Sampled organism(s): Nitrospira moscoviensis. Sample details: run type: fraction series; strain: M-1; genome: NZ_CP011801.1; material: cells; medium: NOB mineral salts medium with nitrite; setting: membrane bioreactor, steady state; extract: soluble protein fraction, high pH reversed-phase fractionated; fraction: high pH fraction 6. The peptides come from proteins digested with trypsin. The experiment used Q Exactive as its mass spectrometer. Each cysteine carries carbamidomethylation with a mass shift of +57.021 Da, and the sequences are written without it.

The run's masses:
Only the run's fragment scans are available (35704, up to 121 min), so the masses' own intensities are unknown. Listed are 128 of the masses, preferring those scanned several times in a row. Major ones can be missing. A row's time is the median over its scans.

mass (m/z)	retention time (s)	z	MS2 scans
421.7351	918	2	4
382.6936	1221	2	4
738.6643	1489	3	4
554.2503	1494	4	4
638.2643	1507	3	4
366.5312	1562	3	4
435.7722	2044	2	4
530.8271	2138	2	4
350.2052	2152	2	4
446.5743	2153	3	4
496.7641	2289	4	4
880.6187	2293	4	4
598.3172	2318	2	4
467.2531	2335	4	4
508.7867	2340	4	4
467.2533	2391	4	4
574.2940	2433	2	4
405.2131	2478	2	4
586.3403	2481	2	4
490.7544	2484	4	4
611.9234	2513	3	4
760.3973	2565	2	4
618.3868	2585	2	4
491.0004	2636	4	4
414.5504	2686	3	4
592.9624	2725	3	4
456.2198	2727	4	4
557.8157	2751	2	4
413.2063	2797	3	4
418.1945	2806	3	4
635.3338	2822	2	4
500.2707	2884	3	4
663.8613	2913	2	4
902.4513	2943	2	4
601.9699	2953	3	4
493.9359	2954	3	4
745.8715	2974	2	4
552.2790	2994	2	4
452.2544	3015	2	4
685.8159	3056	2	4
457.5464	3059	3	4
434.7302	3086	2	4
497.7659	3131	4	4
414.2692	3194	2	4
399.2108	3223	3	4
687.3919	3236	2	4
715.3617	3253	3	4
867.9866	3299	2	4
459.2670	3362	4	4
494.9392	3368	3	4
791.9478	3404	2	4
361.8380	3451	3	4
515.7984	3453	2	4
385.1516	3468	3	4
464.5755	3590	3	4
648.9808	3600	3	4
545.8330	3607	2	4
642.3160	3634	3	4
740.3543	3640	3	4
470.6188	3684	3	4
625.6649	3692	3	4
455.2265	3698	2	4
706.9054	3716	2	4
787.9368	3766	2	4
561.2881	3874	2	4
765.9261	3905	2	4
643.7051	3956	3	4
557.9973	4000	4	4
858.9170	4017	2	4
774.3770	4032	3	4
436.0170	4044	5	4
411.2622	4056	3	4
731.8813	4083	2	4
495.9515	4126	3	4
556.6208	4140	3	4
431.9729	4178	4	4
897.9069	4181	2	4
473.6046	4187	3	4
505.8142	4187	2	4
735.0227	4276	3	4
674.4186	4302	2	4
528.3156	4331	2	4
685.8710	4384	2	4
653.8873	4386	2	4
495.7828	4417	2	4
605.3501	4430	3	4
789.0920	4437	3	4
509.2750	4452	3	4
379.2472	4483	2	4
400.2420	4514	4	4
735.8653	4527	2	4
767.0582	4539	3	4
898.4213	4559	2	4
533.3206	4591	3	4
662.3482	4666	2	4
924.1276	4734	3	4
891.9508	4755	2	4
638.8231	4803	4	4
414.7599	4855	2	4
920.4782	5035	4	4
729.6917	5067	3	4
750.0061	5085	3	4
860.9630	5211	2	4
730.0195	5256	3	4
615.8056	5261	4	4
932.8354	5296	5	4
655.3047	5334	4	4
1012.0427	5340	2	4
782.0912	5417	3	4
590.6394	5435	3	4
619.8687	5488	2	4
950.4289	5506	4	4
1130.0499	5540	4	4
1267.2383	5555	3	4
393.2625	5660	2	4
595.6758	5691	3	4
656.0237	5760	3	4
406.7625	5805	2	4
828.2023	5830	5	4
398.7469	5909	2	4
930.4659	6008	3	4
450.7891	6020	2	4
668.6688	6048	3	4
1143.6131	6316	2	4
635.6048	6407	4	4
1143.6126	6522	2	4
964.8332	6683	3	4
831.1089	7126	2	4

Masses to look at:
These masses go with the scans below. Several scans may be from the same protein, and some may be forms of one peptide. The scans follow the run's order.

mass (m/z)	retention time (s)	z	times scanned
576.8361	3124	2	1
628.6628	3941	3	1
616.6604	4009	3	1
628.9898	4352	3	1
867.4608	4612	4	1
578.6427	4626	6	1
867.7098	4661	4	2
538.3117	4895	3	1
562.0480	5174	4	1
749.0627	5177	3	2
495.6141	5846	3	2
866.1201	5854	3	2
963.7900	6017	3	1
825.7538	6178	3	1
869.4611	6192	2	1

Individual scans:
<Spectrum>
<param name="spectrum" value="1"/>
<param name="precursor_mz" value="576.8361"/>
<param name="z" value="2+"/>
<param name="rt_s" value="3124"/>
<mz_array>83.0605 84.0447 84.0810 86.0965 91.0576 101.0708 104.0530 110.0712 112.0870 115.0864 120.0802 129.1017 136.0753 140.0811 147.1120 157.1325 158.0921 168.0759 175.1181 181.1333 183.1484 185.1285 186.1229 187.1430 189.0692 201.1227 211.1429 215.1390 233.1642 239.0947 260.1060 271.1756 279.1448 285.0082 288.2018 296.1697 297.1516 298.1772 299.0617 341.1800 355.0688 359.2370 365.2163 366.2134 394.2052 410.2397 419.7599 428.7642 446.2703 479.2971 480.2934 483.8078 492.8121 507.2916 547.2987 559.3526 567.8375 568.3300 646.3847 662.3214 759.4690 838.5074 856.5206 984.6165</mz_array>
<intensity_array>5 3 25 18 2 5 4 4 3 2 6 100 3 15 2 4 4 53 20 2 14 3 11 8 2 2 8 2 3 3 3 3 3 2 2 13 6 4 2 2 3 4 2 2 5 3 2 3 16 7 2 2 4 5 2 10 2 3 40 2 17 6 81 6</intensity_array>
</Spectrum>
Annotated peaks: no assignments
Interpretation: none found

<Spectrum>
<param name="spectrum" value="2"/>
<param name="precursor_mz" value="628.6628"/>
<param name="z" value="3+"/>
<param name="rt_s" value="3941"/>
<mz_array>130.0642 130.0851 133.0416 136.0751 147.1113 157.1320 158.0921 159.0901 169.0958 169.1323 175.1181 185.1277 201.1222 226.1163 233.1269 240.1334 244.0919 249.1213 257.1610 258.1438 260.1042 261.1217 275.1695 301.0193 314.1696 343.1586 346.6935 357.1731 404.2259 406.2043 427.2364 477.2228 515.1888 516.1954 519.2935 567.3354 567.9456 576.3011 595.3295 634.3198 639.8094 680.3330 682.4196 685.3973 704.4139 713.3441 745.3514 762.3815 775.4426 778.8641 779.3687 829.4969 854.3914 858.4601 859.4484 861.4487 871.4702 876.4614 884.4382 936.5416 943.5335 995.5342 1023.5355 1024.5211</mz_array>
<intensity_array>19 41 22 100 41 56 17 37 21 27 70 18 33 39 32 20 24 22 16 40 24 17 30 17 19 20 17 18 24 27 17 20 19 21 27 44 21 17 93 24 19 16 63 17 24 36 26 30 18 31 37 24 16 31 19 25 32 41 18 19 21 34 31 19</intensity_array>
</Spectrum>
Annotated peaks:
ion	m/z
y1	147.1113
y2	275.1695
y3	406.2043
y4	519.2935
y5	634.3198
y6	762.3815
y7	861.4487
b4	427.2364
b6	595.3295
b7++	346.6935
b9	876.4614
b10	1023.5355
y1-NH3	130.0851
y2-H2O	257.1610
y2-NH3	258.1438
y6-NH3	745.3514
y16-NH3++	884.4382
b9-H2O	858.4601
b9-NH3	859.4484
a6	567.3354
a10	995.5342
internal-VQD	343.1586
internal-QDL	357.1731
Interpretation: VNGRPAPPSFVQDLMQK
Estimated probability: 99%
Alternative assignments: none
Protein: Putative beta-phosphoglucomutase (NITMOv2_1428, A0A0K2GA83)

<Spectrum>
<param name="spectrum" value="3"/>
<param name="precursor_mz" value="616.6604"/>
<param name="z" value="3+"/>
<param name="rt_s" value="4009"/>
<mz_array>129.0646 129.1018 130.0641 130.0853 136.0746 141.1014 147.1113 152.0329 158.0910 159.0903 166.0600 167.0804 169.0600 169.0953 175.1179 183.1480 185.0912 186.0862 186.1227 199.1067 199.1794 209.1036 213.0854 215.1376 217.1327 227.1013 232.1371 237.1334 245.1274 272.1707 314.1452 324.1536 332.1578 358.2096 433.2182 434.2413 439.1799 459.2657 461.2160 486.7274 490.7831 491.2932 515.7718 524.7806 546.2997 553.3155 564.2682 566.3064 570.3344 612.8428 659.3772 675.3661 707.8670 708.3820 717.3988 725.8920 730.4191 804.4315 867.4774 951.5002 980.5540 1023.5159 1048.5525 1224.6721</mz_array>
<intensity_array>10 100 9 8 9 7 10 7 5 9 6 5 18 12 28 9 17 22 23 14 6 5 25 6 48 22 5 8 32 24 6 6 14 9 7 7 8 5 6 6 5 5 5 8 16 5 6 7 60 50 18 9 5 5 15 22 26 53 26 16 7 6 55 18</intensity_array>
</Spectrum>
Annotated peaks:
ion	m/z
y1	175.1179
y4	459.2657
y5	546.2997
y6	659.3772
y7	730.4191
y8	867.4774
y8++	434.2413
y9	980.5540
y9++	490.7831
y11	1224.6721
y11++	612.8428
y13++	725.8920
b2	186.1227
y1-NH3	158.0910
b2-NH3	169.0953
internal-PEP	324.1536
internal-PFL	358.2096
internal-PDPE	439.1799
internal-PFLHA	566.3064
Interpretation: GKPDPEPFLHALSGLNR
Estimated probability: 99%
Alternative assignments: none
Protein: Putative beta-phosphoglucomutase (NITMOv2_1428, A0A0K2GA83)
Another precursor seems to contribute: GQPFSFPLGAGR, charge 2, m/z 617.32; its peaks: b2 186.0862, y2 232.1371, y6 570.3344, y7 717.3988, y8 804.4315, y9 951.5002, y10 1048.5525

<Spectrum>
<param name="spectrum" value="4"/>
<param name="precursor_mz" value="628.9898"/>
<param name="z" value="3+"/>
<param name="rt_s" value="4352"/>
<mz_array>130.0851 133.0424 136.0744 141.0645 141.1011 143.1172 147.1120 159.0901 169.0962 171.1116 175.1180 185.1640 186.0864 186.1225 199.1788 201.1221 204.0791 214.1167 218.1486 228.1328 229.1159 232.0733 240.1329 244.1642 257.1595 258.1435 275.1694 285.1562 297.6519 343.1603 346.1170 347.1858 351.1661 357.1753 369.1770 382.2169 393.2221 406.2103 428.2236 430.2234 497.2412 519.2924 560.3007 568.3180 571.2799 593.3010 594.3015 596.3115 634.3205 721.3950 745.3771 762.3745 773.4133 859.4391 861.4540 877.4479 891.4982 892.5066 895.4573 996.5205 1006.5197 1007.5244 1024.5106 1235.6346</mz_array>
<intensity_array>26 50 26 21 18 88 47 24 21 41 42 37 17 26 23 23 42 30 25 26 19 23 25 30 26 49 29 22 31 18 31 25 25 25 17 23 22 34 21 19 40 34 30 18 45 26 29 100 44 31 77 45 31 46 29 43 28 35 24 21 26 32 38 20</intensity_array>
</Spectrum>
Relative to scan 2, the neutral mass is about 0.98 Da heavier. The peaks in common include that scan's y1, y2, y3, y4, y5, y6 and y7. Shifted by that mass, divided by the ion's charge: that scan's b4 to 428.2236, b6 to 596.3115, b7++ to 347.1858, b9 to 877.4479, b10 to 1024.5106.
Annotated peaks:
ion	m/z
y1	147.1120
y2	275.1694
y3	406.2103
y4	519.2924
y5	634.3205
y6	762.3745
y7	861.4540
b4	428.2236
b6	596.3115
b7++	347.1858
b9	877.4479
b10	1024.5106
y1-NH3	130.0851
y2-H2O	257.1595
y2-NH3	258.1435
b9-H2O	859.4391
b9-H2O++	430.2234
a6	568.3180
a10	996.5205
internal-VQD	343.1603
internal-QDL	357.1753
internal-GRPA	382.2169
Interpretation: VN(deam)GRPAPPSFVQDLMQK
Estimated probability: 90%
Alternative assignments: none
Protein: Putative beta-phosphoglucomutase (NITMOv2_1428, A0A0K2GA83)

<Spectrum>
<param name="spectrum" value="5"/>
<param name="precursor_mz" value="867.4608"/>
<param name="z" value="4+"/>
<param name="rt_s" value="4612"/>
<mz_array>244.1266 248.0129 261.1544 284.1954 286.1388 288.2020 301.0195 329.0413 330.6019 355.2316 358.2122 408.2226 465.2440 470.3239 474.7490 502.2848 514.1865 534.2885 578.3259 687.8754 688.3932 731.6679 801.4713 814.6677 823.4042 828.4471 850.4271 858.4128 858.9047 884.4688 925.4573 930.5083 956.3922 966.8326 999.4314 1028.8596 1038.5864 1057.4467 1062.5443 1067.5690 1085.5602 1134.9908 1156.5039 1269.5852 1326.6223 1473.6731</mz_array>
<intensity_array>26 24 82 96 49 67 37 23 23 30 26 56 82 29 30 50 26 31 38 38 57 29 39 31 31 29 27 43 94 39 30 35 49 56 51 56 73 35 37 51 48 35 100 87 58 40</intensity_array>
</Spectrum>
Annotated peaks:
ion	m/z
y2	288.2020
y6	688.3932
y7	801.4713
y8	930.5083
y9	1067.5690
y9++	534.2885
y12++	687.8754
y26+++	966.8326
b3	284.1954
b16++	850.4271
internal-LAVA	355.2316
Interpretation: VLAVANTHTVQDLHEAHAIAHGLHEISLAELR at M+1
Estimated probability: 90%
Alternative assignments: none
Protein: Putative beta-phosphoglucomutase (NITMOv2_1428, A0A0K2GA83)

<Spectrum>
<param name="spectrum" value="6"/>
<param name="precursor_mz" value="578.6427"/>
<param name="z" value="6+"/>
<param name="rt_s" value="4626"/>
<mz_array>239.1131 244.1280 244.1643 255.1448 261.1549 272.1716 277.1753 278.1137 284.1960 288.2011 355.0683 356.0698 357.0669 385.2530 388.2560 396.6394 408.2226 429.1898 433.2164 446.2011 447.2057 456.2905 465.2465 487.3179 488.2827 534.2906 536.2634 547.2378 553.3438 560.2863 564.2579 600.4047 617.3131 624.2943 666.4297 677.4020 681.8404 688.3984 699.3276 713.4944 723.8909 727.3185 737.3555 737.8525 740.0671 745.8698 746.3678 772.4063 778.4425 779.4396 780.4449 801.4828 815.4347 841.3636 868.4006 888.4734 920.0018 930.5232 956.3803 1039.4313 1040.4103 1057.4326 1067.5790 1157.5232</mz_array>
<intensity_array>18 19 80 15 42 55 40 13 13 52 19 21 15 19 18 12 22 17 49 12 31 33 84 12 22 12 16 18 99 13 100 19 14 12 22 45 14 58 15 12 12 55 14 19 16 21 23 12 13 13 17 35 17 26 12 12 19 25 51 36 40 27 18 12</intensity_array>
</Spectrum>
Annotated peaks:
ion	m/z
y2	288.2011
y4	488.2827
y6	688.3984
y7	801.4828
y8	930.5232
y9	1067.5790
y9++	534.2906
b3	284.1960
Interpretation: VLAVANTHTVQDLHEAHAIAHGLHEISLAELR at M+1
Estimated probability: 55%
Alternative assignments: none
Protein: Putative beta-phosphoglucomutase (NITMOv2_1428, A0A0K2GA83), if the peptide is right

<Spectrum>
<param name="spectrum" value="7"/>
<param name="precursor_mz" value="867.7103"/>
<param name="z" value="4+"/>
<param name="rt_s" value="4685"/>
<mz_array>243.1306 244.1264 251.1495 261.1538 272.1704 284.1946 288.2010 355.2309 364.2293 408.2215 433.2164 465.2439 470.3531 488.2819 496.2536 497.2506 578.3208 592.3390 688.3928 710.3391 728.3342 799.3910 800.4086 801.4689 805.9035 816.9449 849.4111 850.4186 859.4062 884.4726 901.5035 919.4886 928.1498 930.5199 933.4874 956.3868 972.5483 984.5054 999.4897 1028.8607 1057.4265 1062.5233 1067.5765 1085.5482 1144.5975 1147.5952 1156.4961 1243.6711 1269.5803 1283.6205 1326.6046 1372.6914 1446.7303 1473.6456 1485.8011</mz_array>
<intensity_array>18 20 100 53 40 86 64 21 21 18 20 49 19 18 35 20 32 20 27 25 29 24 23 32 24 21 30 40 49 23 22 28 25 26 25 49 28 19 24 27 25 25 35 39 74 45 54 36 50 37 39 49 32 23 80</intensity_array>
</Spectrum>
Annotated peaks:
ion	m/z
y2	288.2010
y4	488.2819
y6	688.3928
y7	801.4689
y8	930.5199
y9	1067.5765
y17++	919.4886
b3	284.1946
b23+++	800.4086
b15-H2O++	805.9035
Interpretation: VLAVANTHTVQDLHEAHAIAHGLHEISLAELR at M+2
Estimated probability: 80%
Alternative assignments: VLAVAN(deam)THTVQDLHEAHAIAHGLHEISLAELR at M+1 (10%)
Protein: Putative beta-phosphoglucomutase (NITMOv2_1428, A0A0K2GA83)

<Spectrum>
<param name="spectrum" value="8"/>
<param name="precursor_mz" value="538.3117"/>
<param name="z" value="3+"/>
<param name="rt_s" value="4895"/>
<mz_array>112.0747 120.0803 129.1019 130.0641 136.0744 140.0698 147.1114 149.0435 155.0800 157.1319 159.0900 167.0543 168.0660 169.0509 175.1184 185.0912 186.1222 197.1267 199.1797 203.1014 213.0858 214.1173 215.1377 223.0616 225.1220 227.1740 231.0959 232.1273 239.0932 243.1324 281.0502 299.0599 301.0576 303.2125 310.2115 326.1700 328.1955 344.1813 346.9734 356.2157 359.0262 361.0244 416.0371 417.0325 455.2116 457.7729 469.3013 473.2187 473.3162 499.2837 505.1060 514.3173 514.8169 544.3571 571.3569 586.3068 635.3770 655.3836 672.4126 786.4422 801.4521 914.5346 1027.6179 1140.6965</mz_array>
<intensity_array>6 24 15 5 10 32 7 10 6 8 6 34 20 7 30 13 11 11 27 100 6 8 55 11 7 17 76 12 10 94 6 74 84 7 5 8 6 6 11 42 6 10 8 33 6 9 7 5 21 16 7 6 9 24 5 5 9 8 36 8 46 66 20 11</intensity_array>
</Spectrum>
Annotated peaks:
ion	m/z
y1	147.1114
y2	303.2125
y4	473.3162
y5	544.3571
y6	672.4126
y7	801.4521
y8	914.5346
y8++	457.7729
y9	1027.6179
y9++	514.3173
y10	1140.6965
y11++	635.3770
b2	231.0959
b3	344.1813
b4	473.2187
b5	586.3068
y1-H2O	129.1019
y6-NH3	655.3836
y6-NH3++	328.1955
b2-H2O	213.0858
b3-H2O	326.1700
b4-H2O	455.2116
a2	203.1014
internal-IEL	356.2157
internal-IELI	469.3013
Interpretation: TEIELILEQAGIRK
Estimated probability: 99%
Alternative assignments: none
Protein: Putative beta-phosphoglucomutase (NITMOv2_1428, A0A0K2GA83)

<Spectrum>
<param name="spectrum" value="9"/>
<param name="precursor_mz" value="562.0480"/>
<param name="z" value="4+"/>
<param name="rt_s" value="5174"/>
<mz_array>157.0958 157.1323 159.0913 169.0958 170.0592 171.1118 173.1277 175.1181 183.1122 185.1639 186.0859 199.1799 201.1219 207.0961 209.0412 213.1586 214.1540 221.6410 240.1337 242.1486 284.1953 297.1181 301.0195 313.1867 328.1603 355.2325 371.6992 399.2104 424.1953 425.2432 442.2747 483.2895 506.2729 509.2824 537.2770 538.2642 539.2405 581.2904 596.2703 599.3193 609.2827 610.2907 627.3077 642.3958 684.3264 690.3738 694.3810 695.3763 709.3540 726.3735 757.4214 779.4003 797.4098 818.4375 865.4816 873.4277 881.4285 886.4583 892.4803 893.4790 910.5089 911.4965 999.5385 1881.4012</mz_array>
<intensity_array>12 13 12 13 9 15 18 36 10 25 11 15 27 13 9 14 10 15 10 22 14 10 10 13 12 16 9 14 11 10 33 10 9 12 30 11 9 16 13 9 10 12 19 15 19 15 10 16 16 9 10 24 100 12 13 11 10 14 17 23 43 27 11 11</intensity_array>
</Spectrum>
Annotated peaks:
ion	m/z
y1	175.1181
y4	442.2747
y4++	221.6410
y6	642.3958
y7	757.4214
y8	886.4583
y9	999.5385
b5	424.1953
b6	537.2770
y4-NH3	425.2432
y6-NH3++	313.1867
y15-NH3++	797.4098
a6	509.2824
internal-PAA	240.1337
Interpretation: AHGSAIPPAACLVIEDSLPGIR at M+1
Estimated probability: 90%
Alternative assignments: none
Protein: Putative beta-phosphoglucomutase (NITMOv2_1428, A0A0K2GA83)

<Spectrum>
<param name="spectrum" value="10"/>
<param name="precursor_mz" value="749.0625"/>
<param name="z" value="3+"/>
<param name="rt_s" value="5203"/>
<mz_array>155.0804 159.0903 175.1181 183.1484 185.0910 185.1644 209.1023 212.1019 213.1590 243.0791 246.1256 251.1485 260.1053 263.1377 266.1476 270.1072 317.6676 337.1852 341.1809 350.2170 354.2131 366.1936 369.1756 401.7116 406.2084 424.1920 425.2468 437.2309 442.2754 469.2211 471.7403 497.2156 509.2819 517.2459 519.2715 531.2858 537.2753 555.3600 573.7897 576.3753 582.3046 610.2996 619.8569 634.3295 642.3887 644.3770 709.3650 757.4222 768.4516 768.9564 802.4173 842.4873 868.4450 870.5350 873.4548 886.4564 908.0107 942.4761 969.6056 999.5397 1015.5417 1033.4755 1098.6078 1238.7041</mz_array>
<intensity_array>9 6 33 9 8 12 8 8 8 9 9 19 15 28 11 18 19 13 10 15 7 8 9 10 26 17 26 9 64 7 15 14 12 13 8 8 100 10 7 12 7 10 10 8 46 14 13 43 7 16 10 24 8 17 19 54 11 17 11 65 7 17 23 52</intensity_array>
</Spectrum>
Annotated peaks:
ion	m/z
y1	175.1181
y4	442.2754
y5	555.3600
y6	642.3887
y7	757.4222
y8	886.4564
y9	999.5397
y10	1098.6078
b2	209.1023
b5	424.1920
b6	537.2753
b7	634.3295
b7++	317.6676
b8++	366.1936
b9	802.4173
b9++	401.7116
b10	873.4548
b10++	437.2309
b11	1033.4755
b11++	517.2459
b12++	573.7897
y4-NH3	425.2468
y8-H2O	868.4450
a6	509.2819
internal-PG	155.0804
internal-LV-CO	185.1644
internal-LV	213.1590
internal-PPA	266.1476
internal-PPAA	337.1852
internal-PPAAC	497.2156
internal-PPAACL	610.2996
Interpretation: AHGSAIPPAACLVIEDSLPGIR at M+1
Estimated probability: 99%
Alternative assignments: none
Protein: Putative beta-phosphoglucomutase (NITMOv2_1428, A0A0K2GA83)

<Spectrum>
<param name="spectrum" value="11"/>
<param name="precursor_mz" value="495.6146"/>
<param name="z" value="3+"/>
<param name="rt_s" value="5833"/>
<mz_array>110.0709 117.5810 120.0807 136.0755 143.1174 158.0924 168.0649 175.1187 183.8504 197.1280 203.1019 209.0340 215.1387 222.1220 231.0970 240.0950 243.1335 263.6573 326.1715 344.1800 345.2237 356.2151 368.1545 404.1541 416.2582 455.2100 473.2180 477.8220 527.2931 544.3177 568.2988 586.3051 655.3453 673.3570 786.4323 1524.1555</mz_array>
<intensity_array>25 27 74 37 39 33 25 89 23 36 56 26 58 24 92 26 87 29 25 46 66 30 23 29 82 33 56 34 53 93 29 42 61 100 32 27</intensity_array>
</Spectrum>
Relative to scan 8, the neutral mass is about 128.09 Da lighter. The peaks in common include that scan's b2, b3, b4 and b5. Moved by the same mass: that scan's y2 to 175.1187 (y1 here), y4 to 345.2237 (y3 here), y5 to 416.2582 (y4 here), y6 to 544.3177 (y5 here), y7 to 673.3570 (y6 here).
Annotated peaks:
ion	m/z
y1	175.1187
y3	345.2237
y4	416.2582
y5	544.3177
y6	673.3570
y7	786.4323
b2	231.0970
b3	344.1800
b4	473.2180
b5	586.3051
y1-NH3	158.0924
y5-NH3	527.2931
y6-H2O	655.3453
b3-H2O	326.1715
b4-H2O	455.2100
b5-H2O	568.2988
a2	203.1019
internal-EI-CO	215.1387
internal-EI	243.1335
internal-IEL	356.2151
Interpretation: TEIELILEQAGIR
Estimated probability: 99%
Alternative assignments: none
Protein: Putative beta-phosphoglucomutase (NITMOv2_1428, A0A0K2GA83)

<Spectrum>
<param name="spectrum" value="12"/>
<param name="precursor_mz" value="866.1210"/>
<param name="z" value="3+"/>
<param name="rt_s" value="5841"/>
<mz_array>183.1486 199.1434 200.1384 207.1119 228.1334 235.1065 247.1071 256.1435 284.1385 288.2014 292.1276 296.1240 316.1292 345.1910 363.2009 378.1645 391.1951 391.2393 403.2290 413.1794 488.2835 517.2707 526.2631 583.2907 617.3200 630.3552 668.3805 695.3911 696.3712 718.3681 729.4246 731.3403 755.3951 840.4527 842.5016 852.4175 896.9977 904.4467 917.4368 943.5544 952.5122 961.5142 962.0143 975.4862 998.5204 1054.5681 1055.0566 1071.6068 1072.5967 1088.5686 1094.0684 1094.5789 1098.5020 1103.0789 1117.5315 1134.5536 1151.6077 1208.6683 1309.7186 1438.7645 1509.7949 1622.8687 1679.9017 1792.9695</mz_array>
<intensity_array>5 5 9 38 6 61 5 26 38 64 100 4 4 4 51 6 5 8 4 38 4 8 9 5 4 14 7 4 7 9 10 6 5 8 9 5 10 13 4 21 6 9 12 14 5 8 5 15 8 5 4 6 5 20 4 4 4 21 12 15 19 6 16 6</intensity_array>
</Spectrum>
Annotated peaks: no assignments
Interpretation: no confident match

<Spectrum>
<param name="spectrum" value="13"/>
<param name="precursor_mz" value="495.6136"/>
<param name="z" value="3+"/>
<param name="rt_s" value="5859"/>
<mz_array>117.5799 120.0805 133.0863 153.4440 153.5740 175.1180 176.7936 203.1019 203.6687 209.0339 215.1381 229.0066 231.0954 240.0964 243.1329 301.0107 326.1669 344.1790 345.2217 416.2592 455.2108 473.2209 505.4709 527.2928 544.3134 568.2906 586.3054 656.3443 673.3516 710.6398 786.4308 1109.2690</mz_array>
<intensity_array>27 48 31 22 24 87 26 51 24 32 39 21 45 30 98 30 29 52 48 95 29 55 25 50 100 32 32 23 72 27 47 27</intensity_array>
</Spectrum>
The same precursor as scan 11 and at about the same time. The peaks in common include that scan's b3, b4, b5, y1, y3, y4, y5 and y6.
Annotated peaks:
ion	m/z
y1	175.1180
y3	345.2217
y4	416.2592
y5	544.3134
y6	673.3516
b2	231.0954
b3	344.1790
b4	473.2209
b5	586.3054
y5-NH3	527.2928
b3-H2O	326.1669
b4-H2O	455.2108
b5-H2O	568.2906
a2	203.1019
internal-EI-CO	215.1381
internal-EI	243.1329
Interpretation: TEIELILEQAGIR
Estimated probability: 99%
Alternative assignments: none
Protein: Putative beta-phosphoglucomutase (NITMOv2_1428, A0A0K2GA83)

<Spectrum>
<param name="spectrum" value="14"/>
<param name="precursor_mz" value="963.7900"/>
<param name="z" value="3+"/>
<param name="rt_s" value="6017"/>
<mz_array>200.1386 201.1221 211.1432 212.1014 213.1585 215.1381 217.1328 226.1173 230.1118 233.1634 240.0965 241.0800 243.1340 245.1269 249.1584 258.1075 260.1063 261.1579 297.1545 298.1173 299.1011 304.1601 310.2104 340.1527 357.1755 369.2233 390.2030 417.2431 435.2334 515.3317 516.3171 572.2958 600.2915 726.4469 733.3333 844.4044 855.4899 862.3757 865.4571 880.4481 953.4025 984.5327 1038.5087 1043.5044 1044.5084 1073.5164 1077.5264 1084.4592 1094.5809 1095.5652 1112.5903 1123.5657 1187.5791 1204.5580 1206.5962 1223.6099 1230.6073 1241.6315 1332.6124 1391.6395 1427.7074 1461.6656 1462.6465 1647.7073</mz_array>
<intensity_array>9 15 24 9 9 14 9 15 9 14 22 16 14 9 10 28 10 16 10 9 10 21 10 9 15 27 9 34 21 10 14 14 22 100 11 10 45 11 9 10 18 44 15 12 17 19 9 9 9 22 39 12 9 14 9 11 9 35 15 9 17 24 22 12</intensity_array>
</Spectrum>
Annotated peaks:
ion	m/z
y2	304.1601
y3	417.2431
y4	516.3171
y6	726.4469
y7	855.4899
y8	984.5327
y9	1112.5903
y10	1241.6315
y11	1427.7074
b4	600.2915
b6	844.4044
b8	1073.5164
b9	1204.5580
b10	1332.6124
b11	1461.6656
y9-H2O	1094.5809
y9-NH3	1095.5652
a2	249.1584
a3	435.2334
a4	572.2958
internal-PL	211.1432
internal-TQ-H2O	212.1014
internal-LV	213.1585
internal-IE-CO	215.1381
internal-PF-CO	217.1328
internal-TQ	230.1118
internal-QE-H2O	240.0965
internal-IE	243.1340
internal-PF	245.1269
internal-QE	258.1075
internal-QM	260.1063
internal-PLV	310.2104
internal-PFTQMQ	733.3333
Interpretation: YLWHPFTQMQEWEQEEPLVIER at M+1
Estimated probability: 99%
Alternative assignments: none
Protein: Adenosylmethionine-8-amino-7-oxononanoate aminotransferase (bioA, A0A0K2GFS8)

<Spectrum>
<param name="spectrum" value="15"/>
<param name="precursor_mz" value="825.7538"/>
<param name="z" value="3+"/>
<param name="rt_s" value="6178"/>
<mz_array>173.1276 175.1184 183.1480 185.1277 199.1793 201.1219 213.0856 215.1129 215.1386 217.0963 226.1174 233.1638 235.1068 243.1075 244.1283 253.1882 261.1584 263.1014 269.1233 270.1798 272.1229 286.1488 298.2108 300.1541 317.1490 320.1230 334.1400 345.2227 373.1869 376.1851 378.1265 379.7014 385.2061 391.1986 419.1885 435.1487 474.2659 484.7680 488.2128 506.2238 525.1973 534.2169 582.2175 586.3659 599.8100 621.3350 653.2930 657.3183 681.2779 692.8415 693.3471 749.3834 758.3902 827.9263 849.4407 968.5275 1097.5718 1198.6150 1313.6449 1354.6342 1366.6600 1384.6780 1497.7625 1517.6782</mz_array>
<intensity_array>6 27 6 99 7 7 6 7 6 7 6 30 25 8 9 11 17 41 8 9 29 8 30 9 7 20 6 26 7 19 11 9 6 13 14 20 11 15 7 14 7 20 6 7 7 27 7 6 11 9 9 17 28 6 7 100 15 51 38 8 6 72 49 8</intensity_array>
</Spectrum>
Annotated peaks:
ion	m/z
y1	175.1184
y3	345.2227
y4	474.2659
y5	621.3350
y6	758.3902
y6++	379.7014
y8	968.5275
y8++	484.7680
y9	1097.5718
y10	1198.6150
y10++	599.8100
y11	1313.6449
y11++	657.3183
y12	1384.6780
y12++	692.8415
y13	1497.7625
y13++	749.3834
b2	185.1277
b3	298.2108
y12-H2O	1366.6600
internal-IF-CO	233.1638
internal-FD-CO	235.1068
internal-IF	261.1584
internal-FD	263.1014
internal-GVI	270.1798
internal-DGV	272.1229
internal-IAD	300.1541
internal-FDG	320.1230
internal-FEG	334.1400
internal-IFD	376.1851
internal-DFD	378.1265
internal-DGVI	385.2061
internal-FDGV	419.1885
internal-DFDG	435.1487
internal-FDFD	525.1973
y12++ iso1	693.3471
Interpretation: ALIFDFDGVIADTEPLHFEGLR
Estimated probability: 99%
Alternative assignments: none
Protein: Putative beta-phosphoglucomutase (NITMOv2_1428, A0A0K2GA83)

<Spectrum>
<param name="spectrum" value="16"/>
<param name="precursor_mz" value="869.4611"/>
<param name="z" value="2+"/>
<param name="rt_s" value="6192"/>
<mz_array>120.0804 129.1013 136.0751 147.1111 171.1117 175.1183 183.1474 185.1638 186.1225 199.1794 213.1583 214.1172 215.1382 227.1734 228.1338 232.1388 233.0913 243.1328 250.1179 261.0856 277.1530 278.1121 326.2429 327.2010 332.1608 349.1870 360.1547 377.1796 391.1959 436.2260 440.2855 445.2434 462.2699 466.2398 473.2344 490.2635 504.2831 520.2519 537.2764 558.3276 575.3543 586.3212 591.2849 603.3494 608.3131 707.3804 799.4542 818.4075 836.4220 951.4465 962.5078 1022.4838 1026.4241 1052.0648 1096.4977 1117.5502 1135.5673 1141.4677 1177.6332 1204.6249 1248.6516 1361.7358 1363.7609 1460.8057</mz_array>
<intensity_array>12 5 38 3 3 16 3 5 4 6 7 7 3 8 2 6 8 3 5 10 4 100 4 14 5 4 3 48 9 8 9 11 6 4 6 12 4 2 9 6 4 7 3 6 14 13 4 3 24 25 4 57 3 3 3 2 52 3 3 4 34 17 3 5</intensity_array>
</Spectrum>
Annotated peaks:
ion	m/z
y1	175.1183
y2	232.1388
y4	436.2260
y5	537.2764
y6	608.3131
y7	707.3804
y8	836.4220
y9	951.4465
y10	1022.4838
y11	1135.5673
y12	1248.6516
y13	1361.7358
y14	1460.8057
b2	278.1121
b3	377.1796
b4	490.2635
b5	603.3494
y5-NH3	520.2519
y6-NH3	591.2849
y8-H2O	818.4075
y11-H2O	1117.5502
b2-NH3	261.0856
b3-NH3	360.1547
b4-NH3	473.2344
b5-NH3	586.3212
a2	250.1179
a3	349.1870
a4	462.2699
a5	575.3543
internal-VA	171.1117
internal-VL-CO	185.1638
internal-NV-CO	186.1225
internal-LL-CO	199.1794
internal-VL	213.1583
internal-NV	214.1172
internal-LL	227.1734
internal-VLL	326.2429
internal-NVL	327.2010
internal-NVLL	440.2855
imm. F	120.0804
imm. Y	136.0751
Interpretation: YNVLLIADEVATGFGR
Estimated probability: 99%
Alternative assignments: none
Protein: Adenosylmethionine-8-amino-7-oxononanoate aminotransferase (bioA, A0A0K2GFS8)

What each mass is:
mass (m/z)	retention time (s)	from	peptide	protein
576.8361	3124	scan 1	unknown	-
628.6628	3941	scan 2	VNGRPAPPSFVQDLMQK	Putative beta-phosphoglucomutase (A0A0K2GA83)
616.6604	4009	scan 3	GKPDPEPFLHALSGLNR	Putative beta-phosphoglucomutase (A0A0K2GA83)
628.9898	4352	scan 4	VN(deam)GRPAPPSFVQDLMQK	Putative beta-phosphoglucomutase (A0A0K2GA83)
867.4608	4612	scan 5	VLAVANTHTVQDLHEAHAIAHGLHEISLAELR at M+1	Putative beta-phosphoglucomutase (A0A0K2GA83)
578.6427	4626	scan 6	VLAVANTHTVQDLHEAHAIAHGLHEISLAELR at M+1 (uncertain)	Putative beta-phosphoglucomutase (A0A0K2GA83), if the peptide is right
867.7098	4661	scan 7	VLAVANTHTVQDLHEAHAIAHGLHEISLAELR at M+2 (uncertain)	Putative beta-phosphoglucomutase (A0A0K2GA83)
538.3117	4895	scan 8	TEIELILEQAGIRK	Putative beta-phosphoglucomutase (A0A0K2GA83)
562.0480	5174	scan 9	AHGSAIPPAACLVIEDSLPGIR at M+1	Putative beta-phosphoglucomutase (A0A0K2GA83)
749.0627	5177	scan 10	AHGSAIPPAACLVIEDSLPGIR at M+1	Putative beta-phosphoglucomutase (A0A0K2GA83)
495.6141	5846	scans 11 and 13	TEIELILEQAGIR	Putative beta-phosphoglucomutase (A0A0K2GA83)
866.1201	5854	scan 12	unknown	-
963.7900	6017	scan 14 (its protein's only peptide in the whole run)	YLWHPFTQMQEWEQEEPLVIER at M+1	bioA (rests on one peptide)
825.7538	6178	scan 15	ALIFDFDGVIADTEPLHFEGLR	Putative beta-phosphoglucomutase (A0A0K2GA83)
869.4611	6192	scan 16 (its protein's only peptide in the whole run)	YNVLLIADEVATGFGR	bioA (rests on one peptide)

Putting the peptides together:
- Scans 2, 3, 4, 5, 7, 8, 9, 10, 11, 13 and 15: 7 peptides of Putative beta-phosphoglucomutase (NITMOv2_1428, A0A0K2GA83). These scans cover residues 3-24, 58-74, 115-128, 142-180 and 189-220 of its 228 residues. Scan 6 may belong here too.
- Scans 14 and 16: 2 peptides of Adenosylmethionine-8-amino-7-oxononanoate aminotransferase (bioA, A0A0K2GFS8). These scans cover residues 17-38 and 253-268 of its 455 residues.